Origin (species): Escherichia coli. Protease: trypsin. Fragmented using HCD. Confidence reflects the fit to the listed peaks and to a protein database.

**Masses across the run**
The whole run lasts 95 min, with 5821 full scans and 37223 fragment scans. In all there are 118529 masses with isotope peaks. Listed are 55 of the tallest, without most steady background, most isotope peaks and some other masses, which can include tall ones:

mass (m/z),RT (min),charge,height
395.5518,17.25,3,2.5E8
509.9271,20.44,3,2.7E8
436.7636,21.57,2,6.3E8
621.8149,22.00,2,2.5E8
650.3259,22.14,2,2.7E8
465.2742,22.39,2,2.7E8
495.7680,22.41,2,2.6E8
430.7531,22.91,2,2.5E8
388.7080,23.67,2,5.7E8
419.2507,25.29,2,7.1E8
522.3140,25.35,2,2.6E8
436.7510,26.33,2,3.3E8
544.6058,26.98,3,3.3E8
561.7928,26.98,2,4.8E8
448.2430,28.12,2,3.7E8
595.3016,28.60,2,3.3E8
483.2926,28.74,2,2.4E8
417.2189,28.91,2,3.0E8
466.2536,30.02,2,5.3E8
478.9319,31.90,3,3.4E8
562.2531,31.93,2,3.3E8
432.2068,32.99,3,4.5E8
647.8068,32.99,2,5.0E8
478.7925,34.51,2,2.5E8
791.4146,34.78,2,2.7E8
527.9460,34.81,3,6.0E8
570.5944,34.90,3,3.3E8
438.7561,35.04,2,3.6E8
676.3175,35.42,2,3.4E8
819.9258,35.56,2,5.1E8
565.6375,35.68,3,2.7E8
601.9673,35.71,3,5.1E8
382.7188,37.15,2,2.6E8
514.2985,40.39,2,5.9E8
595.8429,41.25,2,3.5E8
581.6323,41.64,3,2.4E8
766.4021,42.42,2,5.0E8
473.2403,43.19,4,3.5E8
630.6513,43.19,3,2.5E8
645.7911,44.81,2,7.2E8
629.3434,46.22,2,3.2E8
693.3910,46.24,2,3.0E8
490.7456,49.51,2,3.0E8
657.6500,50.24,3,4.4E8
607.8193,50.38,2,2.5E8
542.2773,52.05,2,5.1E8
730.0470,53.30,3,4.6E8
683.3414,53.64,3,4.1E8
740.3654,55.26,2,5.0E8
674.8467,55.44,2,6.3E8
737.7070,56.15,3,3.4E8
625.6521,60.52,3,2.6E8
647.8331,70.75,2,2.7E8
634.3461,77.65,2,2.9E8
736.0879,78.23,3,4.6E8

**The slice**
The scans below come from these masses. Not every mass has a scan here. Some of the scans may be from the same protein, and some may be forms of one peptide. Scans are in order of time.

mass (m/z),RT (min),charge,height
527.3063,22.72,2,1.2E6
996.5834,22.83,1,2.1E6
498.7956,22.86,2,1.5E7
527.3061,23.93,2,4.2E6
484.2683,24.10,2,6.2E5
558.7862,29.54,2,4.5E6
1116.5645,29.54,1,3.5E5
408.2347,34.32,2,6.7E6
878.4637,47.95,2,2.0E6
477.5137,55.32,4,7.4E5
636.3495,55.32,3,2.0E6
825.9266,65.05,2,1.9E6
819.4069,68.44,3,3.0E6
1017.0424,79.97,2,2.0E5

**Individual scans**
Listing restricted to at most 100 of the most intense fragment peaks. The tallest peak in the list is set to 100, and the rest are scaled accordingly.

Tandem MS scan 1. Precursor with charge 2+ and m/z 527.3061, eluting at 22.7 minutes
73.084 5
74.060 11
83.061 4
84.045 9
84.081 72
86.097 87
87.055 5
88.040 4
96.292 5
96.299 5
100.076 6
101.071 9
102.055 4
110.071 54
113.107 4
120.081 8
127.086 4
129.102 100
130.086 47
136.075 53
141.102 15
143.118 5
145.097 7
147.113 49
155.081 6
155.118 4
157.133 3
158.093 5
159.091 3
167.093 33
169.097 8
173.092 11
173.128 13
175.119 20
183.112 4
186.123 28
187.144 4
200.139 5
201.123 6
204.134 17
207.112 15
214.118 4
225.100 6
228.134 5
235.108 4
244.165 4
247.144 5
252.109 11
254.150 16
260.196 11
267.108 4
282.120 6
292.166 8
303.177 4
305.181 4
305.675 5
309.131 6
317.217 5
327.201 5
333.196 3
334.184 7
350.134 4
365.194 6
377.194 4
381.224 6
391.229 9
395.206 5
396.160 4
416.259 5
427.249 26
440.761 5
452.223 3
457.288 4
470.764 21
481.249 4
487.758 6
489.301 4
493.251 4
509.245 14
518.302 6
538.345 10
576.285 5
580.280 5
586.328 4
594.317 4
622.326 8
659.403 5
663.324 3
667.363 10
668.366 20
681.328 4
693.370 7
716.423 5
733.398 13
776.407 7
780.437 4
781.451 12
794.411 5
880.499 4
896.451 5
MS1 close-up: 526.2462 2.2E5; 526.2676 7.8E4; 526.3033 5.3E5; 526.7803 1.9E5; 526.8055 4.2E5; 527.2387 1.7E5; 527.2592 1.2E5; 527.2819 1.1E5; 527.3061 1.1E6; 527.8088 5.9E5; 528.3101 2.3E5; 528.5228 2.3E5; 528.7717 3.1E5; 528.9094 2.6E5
Annotated peaks: {"y1 +K": 147.113, "y2 +L": 260.196, "y6": 659.403, "y7++ +H[Carbamidomethyl]": 427.249, "y8++ +S": 470.764, "b2 +LS": 201.123, "b3 +H[Carbamidomethyl]": 395.206, "b4 +N": 509.245, "b5 +I": 622.326, "b6 +A": 693.370, "b7 +T": 794.411, "y1-H2O": 129.102, "y1-NH3": 130.086, "b2-H2O": 183.112, "b3-H2O": 377.194, "b7-H2O": 776.407, "a2": 173.128, "a4": 481.249, "prec-H2O++": 518.302, "SH[Carbamidomethyl]N internal": 396.160, "H[Carbamidomethyl]NIA internal": 493.251, "imm. T": 74.060, "imm. K-NH3": 84.081, "imm. L/I": 86.097, "imm. N": 87.055, "imm. H": 110.071}
Proposed peptides:
#1 LSH[Carbamidomethyl]NIATLK [90%]

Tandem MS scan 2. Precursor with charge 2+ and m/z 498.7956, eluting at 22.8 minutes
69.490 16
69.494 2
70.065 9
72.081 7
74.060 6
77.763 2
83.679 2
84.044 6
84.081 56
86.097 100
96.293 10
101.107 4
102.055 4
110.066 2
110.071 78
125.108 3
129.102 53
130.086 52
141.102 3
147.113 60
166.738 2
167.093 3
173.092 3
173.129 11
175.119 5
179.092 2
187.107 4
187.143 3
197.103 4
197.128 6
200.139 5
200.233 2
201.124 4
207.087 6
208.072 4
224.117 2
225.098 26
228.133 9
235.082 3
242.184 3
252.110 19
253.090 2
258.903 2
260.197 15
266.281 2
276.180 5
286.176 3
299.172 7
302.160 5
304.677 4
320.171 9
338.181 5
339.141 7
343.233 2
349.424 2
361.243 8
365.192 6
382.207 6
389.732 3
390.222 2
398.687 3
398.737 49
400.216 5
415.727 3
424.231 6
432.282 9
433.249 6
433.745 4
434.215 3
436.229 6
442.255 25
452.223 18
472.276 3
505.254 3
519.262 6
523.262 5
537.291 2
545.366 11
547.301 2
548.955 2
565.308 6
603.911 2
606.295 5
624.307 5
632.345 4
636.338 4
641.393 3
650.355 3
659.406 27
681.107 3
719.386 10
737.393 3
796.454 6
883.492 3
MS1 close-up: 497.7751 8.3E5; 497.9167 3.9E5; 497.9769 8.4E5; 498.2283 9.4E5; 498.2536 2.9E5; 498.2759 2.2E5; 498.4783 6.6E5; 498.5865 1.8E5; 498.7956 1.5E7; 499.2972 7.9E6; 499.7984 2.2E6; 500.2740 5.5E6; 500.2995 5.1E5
Against scan 1, the neutral mass is about 57.02 Da lighter. Shared peaks include that scan's b2, y1, y2 and y6. Moved by the same mass: scan 1's b3 to 338.181, b4 to 452.223, b5 to 565.308, b6 to 636.338, b7 to 737.393.
Annotated peaks: {"y1 +K": 147.113, "y2 +L": 260.197, "y3 +T": 361.243, "y4 +A": 432.282, "y5 +I": 545.366, "y6 +N": 659.406, "y7++ +H": 398.737, "y8 +S": 883.492, "y8++": 442.255, "b2 +LS": 201.124, "b3 +H": 338.181, "b4 +N": 452.223, "b5 +I": 565.308, "b6 +A": 636.338, "b7 +T": 737.393, "y1-H2O": 129.102, "y1-NH3": 130.086, "y2-H2O": 242.184, "y3-H2O": 343.233, "y6-H2O": 641.393, "y7-H2O++": 389.732, "y7-NH3++": 390.222, "y8-H2O++": 433.249, "y8-NH3++": 433.745, "b3-H2O": 320.171, "b4-H2O": 434.215, "b5-H2O": 547.301, "b7-H2O": 719.386, "a2": 173.129, "a4": 424.231, "AT internal": 173.092, "SH-CO internal": 197.103, "NI-CO internal": 200.139, "SH-H2O internal": 207.087, "SH internal": 225.098, "NI internal": 228.133, "HN internal": 252.110, "IAT internal": 286.176, "NIA internal": 299.172, "SHN internal": 339.141, "HNI internal": 365.192, "NIAT internal": 400.216, "HNIA internal": 436.229, "imm. T": 74.060, "imm. K-NH3": 84.081, "imm. L/I": 86.097, "imm. K": 101.107, "imm. H": 110.071}
Proposed peptides:
#1 LSHNIATLK [99%]

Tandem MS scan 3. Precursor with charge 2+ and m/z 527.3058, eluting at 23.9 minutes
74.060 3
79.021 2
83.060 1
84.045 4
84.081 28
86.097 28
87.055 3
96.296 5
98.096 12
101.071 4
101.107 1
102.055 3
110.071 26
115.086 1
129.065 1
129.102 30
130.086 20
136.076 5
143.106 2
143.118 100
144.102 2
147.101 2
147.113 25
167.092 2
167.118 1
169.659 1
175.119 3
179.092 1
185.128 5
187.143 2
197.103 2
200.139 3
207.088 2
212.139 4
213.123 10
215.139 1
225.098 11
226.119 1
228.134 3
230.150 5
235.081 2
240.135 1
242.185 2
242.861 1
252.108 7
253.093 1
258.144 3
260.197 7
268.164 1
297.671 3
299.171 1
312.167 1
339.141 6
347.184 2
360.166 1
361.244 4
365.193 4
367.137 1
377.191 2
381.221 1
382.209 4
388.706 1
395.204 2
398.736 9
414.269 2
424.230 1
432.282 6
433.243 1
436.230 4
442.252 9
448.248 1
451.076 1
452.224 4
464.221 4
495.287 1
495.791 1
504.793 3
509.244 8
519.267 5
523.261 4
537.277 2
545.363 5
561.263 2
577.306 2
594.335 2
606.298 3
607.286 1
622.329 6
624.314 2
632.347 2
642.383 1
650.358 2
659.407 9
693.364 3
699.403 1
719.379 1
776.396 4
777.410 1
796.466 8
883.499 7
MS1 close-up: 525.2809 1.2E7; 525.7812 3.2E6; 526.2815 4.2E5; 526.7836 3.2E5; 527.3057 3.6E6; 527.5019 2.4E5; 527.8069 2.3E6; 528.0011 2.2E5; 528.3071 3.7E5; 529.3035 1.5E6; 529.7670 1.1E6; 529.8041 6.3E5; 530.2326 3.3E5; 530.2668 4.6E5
Same precursor as scan 1. A modification may sit on another residue here, which would move the fragments between the two sites. Shared peaks include that scan's b3, b4, b5, b6, y1, y2 and y6.
Annotated peaks: {"y1 +K": 147.113, "y2 +L": 260.197, "y3 +T": 361.244, "y4 +A": 432.282, "y5 +I": 545.363, "y6 +N": 659.407, "y7 +H": 796.466, "y7++": 398.736, "y8 +S": 883.499, "y8++": 442.252, "b2 +[Carbamidomethyl]-LS": 258.144, "b3 +H": 395.204, "b4 +N": 509.244, "b5 +I": 622.329, "b6 +A": 693.364, "b6++": 347.184, "y1-H2O": 129.102, "y1-NH3": 130.086, "y2-H2O": 242.185, "y4-H2O": 414.269, "y6-NH3": 642.383, "y8-H2O++": 433.243, "b2-H2O": 240.135, "b3-H2O": 377.191, "b7-H2O": 776.396, "b7-H2O++": 388.706, "a1": 143.118, "a2": 230.150, "a5": 594.335, "IA internal": 185.128, "TL-CO internal": 187.143, "SH-CO internal": 197.103, "NI-CO internal": 200.139, "SH-H2O internal": 207.088, "TL internal": 215.139, "SH internal": 225.098, "NI internal": 228.134, "HN internal": 252.108, "NIA internal": 299.171, "SHN internal": 339.141, "HNI internal": 365.193, "HNIA internal": 436.230, "SHNI internal": 452.224, "imm. T": 74.060, "imm. K-NH3": 84.081, "imm. L/I": 86.097, "imm. N": 87.055, "imm. K": 101.107, "imm. H": 110.071}
Proposed peptides:
#1 [Carbamidomethyl]-LSHNIATLK [90%]

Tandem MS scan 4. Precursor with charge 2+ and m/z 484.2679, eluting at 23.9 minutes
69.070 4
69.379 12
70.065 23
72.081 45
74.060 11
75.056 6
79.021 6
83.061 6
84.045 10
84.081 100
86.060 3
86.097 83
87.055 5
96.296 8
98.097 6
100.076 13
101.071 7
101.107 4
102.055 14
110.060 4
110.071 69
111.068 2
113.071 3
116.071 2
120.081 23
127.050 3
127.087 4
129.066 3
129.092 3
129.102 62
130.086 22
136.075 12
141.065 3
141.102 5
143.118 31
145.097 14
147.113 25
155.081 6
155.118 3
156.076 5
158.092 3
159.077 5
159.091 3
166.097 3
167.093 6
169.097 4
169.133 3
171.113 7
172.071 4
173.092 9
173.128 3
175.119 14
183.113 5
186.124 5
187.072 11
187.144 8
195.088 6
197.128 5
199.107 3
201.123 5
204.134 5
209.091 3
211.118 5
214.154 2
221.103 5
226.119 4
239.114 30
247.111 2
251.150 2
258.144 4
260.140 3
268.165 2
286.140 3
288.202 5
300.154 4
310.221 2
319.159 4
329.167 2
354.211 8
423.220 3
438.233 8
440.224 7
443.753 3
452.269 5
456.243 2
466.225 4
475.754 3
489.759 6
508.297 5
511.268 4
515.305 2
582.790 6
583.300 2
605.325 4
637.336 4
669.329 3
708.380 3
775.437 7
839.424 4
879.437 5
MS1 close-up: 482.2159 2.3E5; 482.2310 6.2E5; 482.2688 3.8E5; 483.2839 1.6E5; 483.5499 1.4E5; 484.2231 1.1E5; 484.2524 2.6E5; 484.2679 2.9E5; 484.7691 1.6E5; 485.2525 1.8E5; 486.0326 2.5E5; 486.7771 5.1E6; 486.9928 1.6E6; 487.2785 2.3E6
Annotated peaks: {"y1 +K": 147.113, "y3 +FE": 423.220, "y5 +VM[Oxidation]": 669.329, "y7 +GI": 839.424, "b2 +KG": 186.124, "y1-H2O": 129.102, "y1-NH3": 130.086, "y2-H2O": 258.144, "y5-CH4SO": 605.325, "y7-CH4SO": 775.437, "b2-NH3": 169.097, "a1": 101.107, "prec-CH4SO++": 452.269, "prec-NH3++": 475.754, "imm. V": 72.081, "imm. E-H2O": 84.045, "imm. K-NH3": 84.081, "imm. L/I": 86.097, "imm. E": 102.055, "imm. F": 120.081}
Proposed peptides:
#1 KGIVM[Oxidation]FEK [99%]

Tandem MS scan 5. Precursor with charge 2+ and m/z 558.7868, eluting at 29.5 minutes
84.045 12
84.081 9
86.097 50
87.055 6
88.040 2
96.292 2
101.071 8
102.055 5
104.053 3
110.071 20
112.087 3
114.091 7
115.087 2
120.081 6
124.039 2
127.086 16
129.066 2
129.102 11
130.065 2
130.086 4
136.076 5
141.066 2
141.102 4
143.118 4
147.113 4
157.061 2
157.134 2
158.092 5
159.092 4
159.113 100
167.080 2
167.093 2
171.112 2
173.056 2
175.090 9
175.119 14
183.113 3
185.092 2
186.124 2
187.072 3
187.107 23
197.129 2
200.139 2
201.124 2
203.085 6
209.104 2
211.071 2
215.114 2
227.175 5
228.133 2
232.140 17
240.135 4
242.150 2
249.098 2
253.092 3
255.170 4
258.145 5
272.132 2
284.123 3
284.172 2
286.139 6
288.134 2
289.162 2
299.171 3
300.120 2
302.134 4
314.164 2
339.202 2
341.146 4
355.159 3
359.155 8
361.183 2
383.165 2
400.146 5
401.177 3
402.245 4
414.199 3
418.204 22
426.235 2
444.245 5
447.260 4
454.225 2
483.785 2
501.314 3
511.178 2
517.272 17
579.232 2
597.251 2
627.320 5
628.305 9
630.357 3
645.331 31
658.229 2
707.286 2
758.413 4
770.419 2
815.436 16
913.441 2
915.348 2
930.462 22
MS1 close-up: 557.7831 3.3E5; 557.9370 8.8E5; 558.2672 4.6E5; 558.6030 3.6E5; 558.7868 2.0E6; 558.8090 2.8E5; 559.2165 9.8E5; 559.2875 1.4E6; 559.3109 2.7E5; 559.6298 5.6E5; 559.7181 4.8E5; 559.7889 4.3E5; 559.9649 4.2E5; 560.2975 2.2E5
Annotated peaks: {"y1 +R": 175.119, "y2 +G": 232.140, "y3 +E": 361.183, "y4 +G": 418.204, "y5 +V": 517.272, "y6 +Q": 645.331, "y7 +I": 758.413, "y8 +G": 815.436, "y9 +D": 930.462, "b2 +SV": 187.107, "b3 +D": 302.134, "b4 +G": 359.155, "y1-NH3": 158.092, "y2-NH3": 215.114, "y4-NH3": 401.177, "y6-H2O": 627.320, "y6-NH3": 628.305, "y6-H2O++": 314.164, "y9-NH3": 913.441, "b3-H2O": 284.123, "b4-H2O": 341.146, "b5-H2O": 454.225, "a2": 159.113, "GI-CO internal": 143.118, "GI internal": 171.112, "DG internal": 173.056, "GE internal": 187.072, "QV-CO internal": 200.139, "QV internal": 228.133, "IQ internal": 242.150, "DGI internal": 286.139, "GIQ internal": 299.171, "DGIQ internal": 414.199, "imm. E-H2O": 84.045, "imm. L/I": 86.097, "imm. D": 88.040, "imm. Q": 101.071, "imm. E": 102.055, "imm. R-NH3": 112.087}
Proposed peptides:
#1 SVDGIQVGEGR [99%]

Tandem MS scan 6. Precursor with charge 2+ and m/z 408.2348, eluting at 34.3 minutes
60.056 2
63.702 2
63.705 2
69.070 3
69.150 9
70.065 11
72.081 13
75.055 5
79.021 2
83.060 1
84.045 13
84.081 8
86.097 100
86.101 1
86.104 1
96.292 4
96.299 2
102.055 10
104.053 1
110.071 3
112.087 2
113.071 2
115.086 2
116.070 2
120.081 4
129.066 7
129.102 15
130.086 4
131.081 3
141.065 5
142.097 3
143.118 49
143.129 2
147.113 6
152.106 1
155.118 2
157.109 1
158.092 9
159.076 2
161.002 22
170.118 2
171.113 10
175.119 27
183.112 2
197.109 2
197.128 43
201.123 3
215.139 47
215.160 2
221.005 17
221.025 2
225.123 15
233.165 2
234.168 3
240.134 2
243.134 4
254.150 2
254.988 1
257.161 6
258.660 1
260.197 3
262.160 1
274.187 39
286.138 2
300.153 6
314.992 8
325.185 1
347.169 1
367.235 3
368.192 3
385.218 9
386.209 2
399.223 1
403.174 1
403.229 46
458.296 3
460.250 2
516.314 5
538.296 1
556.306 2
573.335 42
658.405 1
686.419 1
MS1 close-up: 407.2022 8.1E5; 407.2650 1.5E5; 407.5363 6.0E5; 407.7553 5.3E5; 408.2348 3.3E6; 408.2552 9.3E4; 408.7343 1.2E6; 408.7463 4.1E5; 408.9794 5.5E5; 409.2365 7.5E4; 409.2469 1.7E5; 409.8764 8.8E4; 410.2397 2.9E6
Annotated peaks: {"y1 +R": 175.119, "y2 +V": 274.187, "y3 +E": 403.229, "y4 +I": 516.314, "y4++": 258.660, "y5 +G": 573.335, "y6 +L": 686.419, "b2 +EL": 243.134, "b3 +G": 300.153, "y1-H2O": 157.109, "y1-NH3": 158.092, "y2-NH3": 257.161, "y3-H2O": 385.218, "y5-NH3": 556.306, "b2-H2O": 225.123, "a1": 102.055, "a2": 215.139, "LG-CO internal": 143.118, "LG internal": 171.113, "GIEV internal": 399.223, "imm. V": 72.081, "imm. E-H2O": 84.045, "imm. L/I": 86.097, "imm. R-NH3": 112.087}
Proposed peptides:
#1 ELGIEVR [99%]

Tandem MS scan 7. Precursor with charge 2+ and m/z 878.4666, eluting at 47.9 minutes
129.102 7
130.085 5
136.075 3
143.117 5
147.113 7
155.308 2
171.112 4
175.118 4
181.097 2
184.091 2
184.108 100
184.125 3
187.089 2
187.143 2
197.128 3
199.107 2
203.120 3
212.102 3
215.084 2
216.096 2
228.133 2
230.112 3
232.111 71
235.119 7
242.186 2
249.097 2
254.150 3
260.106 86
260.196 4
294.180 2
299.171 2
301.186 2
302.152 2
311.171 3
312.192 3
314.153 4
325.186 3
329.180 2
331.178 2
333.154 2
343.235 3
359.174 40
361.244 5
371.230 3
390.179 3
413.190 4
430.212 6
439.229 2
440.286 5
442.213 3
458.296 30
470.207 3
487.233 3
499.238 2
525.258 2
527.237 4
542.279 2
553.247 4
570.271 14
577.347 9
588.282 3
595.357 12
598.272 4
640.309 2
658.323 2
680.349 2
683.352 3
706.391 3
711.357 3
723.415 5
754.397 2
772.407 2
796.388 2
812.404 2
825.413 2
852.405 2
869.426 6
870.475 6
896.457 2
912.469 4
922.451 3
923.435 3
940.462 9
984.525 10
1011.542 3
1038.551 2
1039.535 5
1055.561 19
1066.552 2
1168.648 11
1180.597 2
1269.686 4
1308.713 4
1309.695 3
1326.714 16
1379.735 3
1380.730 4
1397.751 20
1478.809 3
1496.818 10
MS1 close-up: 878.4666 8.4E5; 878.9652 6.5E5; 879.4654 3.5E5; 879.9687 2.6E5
Annotated peaks: {"y1 +K": 147.113, "y2 +L": 260.196, "y3 +T": 361.244, "y4 +P": 458.296, "y5 +H": 595.357, "y6 +Q": 723.415, "y7 +F": 870.475, "y8 +N": 984.525, "y9 +A": 1055.561, "y10 +L": 1168.648, "y11 +T": 1269.686, "y12 +G": 1326.714, "y13 +A": 1397.751, "y14 +V": 1496.818, "b2 +[Carbamidomethyl]-AM": 260.106, "b3 +V": 359.174, "b4 +A": 430.212, "b5 +G": 487.233, "b6 +T": 588.282, "b8 +LA": 772.407, "y1-H2O": 129.102, "y1-NH3": 130.085, "y2-H2O": 242.186, "y3-H2O": 343.235, "y4-H2O": 440.286, "y5-H2O": 577.347, "y6-NH3": 706.391, "y12-H2O": 1308.713, "y12-NH3": 1309.695, "y13-H2O": 1379.735, "y13-NH3": 1380.730, "y14-H2O": 1478.809, "b6-H2O": 570.271, "b7-H2O": 683.352, "b8-H2O": 754.397, "b9-NH3": 869.426, "a2": 232.111, "a3": 331.178, "VA-CO internal": 143.117, "VA internal": 171.112, "PT-H2O internal": 181.097, "PT internal": 199.107, "AGT-H2O internal": 212.102, "VAG internal": 228.133, "AGT internal": 230.112, "HP internal": 235.119, "PTL-H2O internal": 294.180, "LAN internal": 299.171, "MVA internal": 302.152, "PTL internal": 312.192, "VAGT internal": 329.180, "ANF internal": 333.154, "NFQ internal": 390.179, "FQH internal": 413.190, "NFQH internal": 527.237}
Proposed peptides:
#1 [Carbamidomethyl]-AMVAGTLANFQHPTLK [70%]

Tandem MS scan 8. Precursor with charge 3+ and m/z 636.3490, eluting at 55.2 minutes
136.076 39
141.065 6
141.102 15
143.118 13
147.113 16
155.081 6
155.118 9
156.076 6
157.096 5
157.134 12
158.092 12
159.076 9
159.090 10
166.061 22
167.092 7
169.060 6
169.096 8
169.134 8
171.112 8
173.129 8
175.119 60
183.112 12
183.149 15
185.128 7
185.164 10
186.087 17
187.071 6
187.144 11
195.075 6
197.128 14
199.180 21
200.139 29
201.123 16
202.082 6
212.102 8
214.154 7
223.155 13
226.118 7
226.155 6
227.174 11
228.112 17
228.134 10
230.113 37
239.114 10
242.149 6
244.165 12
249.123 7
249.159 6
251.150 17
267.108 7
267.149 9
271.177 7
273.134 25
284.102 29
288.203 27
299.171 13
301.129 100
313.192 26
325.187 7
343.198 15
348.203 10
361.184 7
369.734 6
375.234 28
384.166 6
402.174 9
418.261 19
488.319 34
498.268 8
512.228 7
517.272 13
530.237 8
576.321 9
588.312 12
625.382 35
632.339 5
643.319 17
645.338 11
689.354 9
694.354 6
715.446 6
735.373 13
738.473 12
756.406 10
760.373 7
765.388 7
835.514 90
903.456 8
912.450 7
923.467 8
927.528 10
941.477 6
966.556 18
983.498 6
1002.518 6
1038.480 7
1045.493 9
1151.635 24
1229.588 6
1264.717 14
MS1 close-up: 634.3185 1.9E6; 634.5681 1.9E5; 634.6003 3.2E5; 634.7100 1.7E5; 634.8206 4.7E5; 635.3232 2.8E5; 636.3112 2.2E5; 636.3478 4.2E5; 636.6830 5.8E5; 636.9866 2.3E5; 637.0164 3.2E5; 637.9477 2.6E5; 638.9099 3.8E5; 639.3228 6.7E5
Annotated peaks: {"y1 +R": 175.119, "y2 +L": 288.203, "y3 +S": 375.234, "y4 +I": 488.319, "y5 +H": 625.382, "y5++": 313.192, "y6++ +L": 369.734, "y7 +P": 835.514, "y7++": 418.261, "y8 +M": 966.556, "y10 +GQ": 1151.635, "y10++": 576.321, "y11 +L": 1264.717, "b2 +YH": 301.129, "b3 +T": 402.174, "b4 +Q": 530.237, "b5 +L": 643.319, "b6 +L": 756.406, "b8 +GQ": 941.477, "y1-NH3": 158.092, "y2-NH3": 271.177, "b3-H2O": 384.166, "b4-H2O": 512.228, "b8-H2O": 923.467, "a2": 273.134, "LG-CO internal": 143.118, "LG internal": 171.112, "IS-CO internal": 173.129, "IS-H2O internal": 183.112, "GQ internal": 186.087, "LL-CO internal": 199.180, "IS internal": 201.123, "TQ-H2O internal": 212.102, "QL-CO internal": 214.154, "LH-CO internal": 223.155, "LL internal": 227.174, "TQ internal": 230.113, "HT internal": 239.114, "QL internal": 242.149, "LH internal": 251.150, "LGQ internal": 299.171, "TQL-H2O internal": 325.187, "TQL internal": 343.198, "PLH internal": 348.203, "imm. Y": 136.076}
Proposed peptides:
#1 YHTQLLGQMPLHISLR [99%]

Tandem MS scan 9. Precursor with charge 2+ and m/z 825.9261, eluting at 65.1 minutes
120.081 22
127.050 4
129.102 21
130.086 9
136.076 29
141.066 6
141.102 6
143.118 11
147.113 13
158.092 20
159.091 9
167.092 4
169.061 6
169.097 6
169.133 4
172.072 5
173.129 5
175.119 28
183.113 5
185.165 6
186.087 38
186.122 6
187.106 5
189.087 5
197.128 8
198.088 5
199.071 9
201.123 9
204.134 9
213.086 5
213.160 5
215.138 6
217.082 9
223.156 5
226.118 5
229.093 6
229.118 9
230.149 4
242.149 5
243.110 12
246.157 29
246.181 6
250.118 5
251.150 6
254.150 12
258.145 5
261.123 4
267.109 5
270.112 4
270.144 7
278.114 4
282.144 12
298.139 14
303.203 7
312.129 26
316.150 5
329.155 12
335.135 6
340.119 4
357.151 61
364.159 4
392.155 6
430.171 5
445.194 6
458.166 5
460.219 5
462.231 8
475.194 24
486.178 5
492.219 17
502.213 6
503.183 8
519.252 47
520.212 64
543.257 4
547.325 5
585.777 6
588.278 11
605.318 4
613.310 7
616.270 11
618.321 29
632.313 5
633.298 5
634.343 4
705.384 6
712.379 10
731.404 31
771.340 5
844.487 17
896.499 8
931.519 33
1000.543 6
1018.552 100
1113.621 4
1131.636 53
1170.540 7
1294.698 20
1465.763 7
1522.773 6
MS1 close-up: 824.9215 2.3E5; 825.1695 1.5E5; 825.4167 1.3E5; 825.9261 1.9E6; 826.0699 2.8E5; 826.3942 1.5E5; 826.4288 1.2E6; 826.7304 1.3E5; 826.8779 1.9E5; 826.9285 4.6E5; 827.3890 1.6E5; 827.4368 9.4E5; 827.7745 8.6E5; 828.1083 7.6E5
Annotated peaks: {"y1 +R": 175.119, "y2 +A": 246.157, "y4 +SE": 462.231, "y5 +G": 519.252, "y6 +V": 618.321, "y7 +L": 731.404, "y8 +L": 844.487, "y9 +S": 931.519, "y10 +S": 1018.552, "y11 +L": 1131.636, "y12 +Y": 1294.698, "y14 +GN": 1465.763, "y15 +G": 1522.773, "b2 +[Carbamidomethyl]-AG": 186.087, "b3 +G": 243.110, "b4 +N": 357.151, "b5 +Y": 520.212, "b6 +L": 633.298, "y10-H2O": 1000.543, "y11-H2O": 1113.621, "b5-NH3": 503.183, "b6-NH3": 616.270, "a2": 158.092, "a4": 329.155, "a5": 492.219, "GN internal": 172.072, "LS-CO internal": 173.129, "LS-H2O internal": 183.113, "LV-CO internal": 185.165, "SE-CO internal": 189.087, "SE-H2O internal": 199.071, "LS internal": 201.123, "LV internal": 213.160, "SE internal": 217.082, "GGN internal": 229.093, "NY-CO internal": 250.118, "NY internal": 278.114, "GNY internal": 335.135, "GGNY internal": 392.155, "imm. Y": 136.076}
Proposed peptides:
#1 [Carbamidomethyl]-AGGNYLSSLLVGSEAR [85%]

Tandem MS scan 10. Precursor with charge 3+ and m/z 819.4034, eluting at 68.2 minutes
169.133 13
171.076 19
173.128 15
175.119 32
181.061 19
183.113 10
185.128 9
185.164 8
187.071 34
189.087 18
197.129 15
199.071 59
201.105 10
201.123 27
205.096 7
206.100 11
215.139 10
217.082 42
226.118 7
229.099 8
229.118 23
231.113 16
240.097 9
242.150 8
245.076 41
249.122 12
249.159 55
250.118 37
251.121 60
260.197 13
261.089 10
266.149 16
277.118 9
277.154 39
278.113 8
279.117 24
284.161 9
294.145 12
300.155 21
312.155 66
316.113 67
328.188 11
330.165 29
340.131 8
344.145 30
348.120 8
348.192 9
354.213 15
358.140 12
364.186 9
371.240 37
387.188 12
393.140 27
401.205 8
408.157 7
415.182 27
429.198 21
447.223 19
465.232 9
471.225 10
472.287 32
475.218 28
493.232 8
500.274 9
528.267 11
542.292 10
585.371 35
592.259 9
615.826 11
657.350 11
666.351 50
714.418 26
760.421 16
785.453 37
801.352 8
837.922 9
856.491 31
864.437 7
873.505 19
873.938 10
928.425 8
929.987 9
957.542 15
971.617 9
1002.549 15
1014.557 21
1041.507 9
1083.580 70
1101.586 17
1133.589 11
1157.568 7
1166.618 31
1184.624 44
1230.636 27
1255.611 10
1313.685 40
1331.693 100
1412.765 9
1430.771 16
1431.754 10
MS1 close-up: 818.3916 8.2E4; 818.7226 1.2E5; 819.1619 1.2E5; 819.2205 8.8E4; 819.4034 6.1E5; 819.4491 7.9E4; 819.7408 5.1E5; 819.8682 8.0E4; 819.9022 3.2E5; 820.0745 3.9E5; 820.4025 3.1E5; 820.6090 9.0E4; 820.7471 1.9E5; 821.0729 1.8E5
Annotated peaks: {"y1 +R": 175.119, "y3 +PV": 371.240, "y4 +T": 472.287, "y5 +I": 585.371, "y6 +E": 714.418, "y7 +A": 785.453, "y8 +A": 856.491, "y9 +T": 957.542, "y10 +G": 1014.557, "y11 +S": 1101.586, "b2 +ES": 217.082, "b3 +L": 330.165, "b4 +Y": 493.232, "y3-NH3": 354.213, "y11-H2O": 1083.580, "y11-H2O++": 542.292, "b2-H2O": 199.071, "b3-H2O": 312.155, "b4-H2O": 475.218, "a2": 189.087, "a4": 465.232, "LAD internal": 300.155, "ADE internal": 316.113, "DEV internal": 344.145, "YLA internal": 348.192, "SLY internal": 364.186, "ADEV internal": 415.182, "LADE internal": 429.198}
Proposed peptides:
#1 ESLYLADEVFM[Carbamidomethyl]SGTAAEITPVR [20%]
#2 ESLYLAD[Carbamidomethyl]EVFMSGTAAEITPVR [15%]
#3 ESLYLADE[Carbamidomethyl]VFMSGTAAEITPVR [15%]

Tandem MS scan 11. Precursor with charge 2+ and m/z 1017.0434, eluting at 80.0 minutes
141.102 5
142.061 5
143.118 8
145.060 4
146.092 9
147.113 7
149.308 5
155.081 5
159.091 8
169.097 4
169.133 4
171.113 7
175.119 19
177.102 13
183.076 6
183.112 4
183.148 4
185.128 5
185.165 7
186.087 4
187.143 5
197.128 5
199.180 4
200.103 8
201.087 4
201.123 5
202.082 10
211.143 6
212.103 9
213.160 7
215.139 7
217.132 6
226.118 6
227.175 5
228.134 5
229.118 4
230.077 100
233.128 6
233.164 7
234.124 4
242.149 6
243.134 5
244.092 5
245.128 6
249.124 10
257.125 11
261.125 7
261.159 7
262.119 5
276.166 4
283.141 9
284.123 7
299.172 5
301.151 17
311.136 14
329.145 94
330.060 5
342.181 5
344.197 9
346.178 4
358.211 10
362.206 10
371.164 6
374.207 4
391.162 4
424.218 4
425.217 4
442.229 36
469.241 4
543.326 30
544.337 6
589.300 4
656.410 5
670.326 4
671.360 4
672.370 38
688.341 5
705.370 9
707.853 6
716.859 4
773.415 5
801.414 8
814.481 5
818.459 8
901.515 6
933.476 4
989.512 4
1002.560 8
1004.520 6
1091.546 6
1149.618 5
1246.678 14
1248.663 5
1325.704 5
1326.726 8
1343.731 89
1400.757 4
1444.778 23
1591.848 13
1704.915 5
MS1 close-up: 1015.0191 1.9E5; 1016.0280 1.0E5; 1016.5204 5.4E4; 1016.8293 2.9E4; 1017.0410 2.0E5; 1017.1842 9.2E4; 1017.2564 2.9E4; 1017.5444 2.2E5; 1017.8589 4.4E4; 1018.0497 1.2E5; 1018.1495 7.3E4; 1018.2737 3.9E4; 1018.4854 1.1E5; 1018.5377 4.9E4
Annotated peaks: {"y1 +R": 175.119, "y2 +T": 276.166, "y5 +PGI": 543.326, "y6 +L": 656.410, "y8 +SA": 814.481, "y9 +S": 901.515, "y10 +T": 1002.560, "y11 +F": 1149.618, "y12 +P": 1246.678, "y13 +P": 1343.731, "y13++": 672.370, "y14 +T": 1444.778, "y15 +F": 1591.848, "y16 +L": 1704.915, "b2 +[Carbamidomethyl]-DG": 230.077, "b3 +V": 329.145, "b4 +L": 442.229, "b5 +F": 589.300, "b3-H2O": 311.136, "b4-H2O": 424.218, "a1": 145.060, "a2": 202.082, "a3": 301.151, "GI-CO internal": 143.118, "PG internal": 155.081, "GI internal": 171.113, "LP-CO internal": 183.148, "AL internal": 185.128, "VL-CO internal": 185.165, "IT-CO internal": 187.143, "IT-H2O internal": 197.128, "LP internal": 211.143, "VL internal": 213.160, "IT internal": 215.139, "PF-CO internal": 217.132, "LF-CO internal": 233.164, "PF internal": 245.128, "FT internal": 249.124, "LF internal": 261.159, "PPF internal": 342.181, "LFT-H2O internal": 344.197, "FTP internal": 346.178, "LFT internal": 362.206}
Proposed peptides:
#1 [Carbamidomethyl]-DGVLFTPPFTSSALPGITR [65%]
#2 D[Carbamidomethyl]GVLFTPPFTSSALPGITR [5%]

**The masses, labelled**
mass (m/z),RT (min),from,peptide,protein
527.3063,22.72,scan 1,LSH[Carbamidomethyl]NIATLK,mrp
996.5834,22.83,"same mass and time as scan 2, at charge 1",LSHNIATLK,mrp
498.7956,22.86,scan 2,LSHNIATLK,mrp
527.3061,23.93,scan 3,[Carbamidomethyl]-LSHNIATLK,mrp
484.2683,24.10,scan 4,KGIVM[Oxidation]FEK,mrp
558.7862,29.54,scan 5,SVDGIQVGEGR,ilvE
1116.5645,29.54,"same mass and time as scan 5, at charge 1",SVDGIQVGEGR,ilvE
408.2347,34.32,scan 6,ELGIEVR,ilvE
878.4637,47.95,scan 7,[Carbamidomethyl]-AMVAGTLANFQHPTLK (uncertain),"mrp, if the peptide is right"
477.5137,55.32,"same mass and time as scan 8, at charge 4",YHTQLLGQMPLHISLR,mrp
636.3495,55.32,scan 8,YHTQLLGQMPLHISLR,mrp
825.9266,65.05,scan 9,[Carbamidomethyl]-AGGNYLSSLLVGSEAR,ilvE
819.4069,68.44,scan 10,ESLYLADEVFM[Carbamidomethyl]SGTAAEITPVR (only a guess),"ilvE, if the peptide is right"
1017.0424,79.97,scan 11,[Carbamidomethyl]-DGVLFTPPFTSSALPGITR (uncertain),"ilvE, if the peptide is right"

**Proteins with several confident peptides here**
- Scans 1, 2, 3, 4 and 8: 3 peptides of Iron-sulfur cluster carrier protein (mrp, P0AF08). These scans cover residues 87-95, 259-266 and 305-320 of its 369 residues. Scan 7 may belong here too.
- Scans 5, 6 and 9: 3 peptides of Branched-chain-amino-acid aminotransferase (ilvE, P0AB82). These scans cover residues 161-176, 232-238 and 267-277 of its 309 residues. Scans 10 and 11 may belong here too.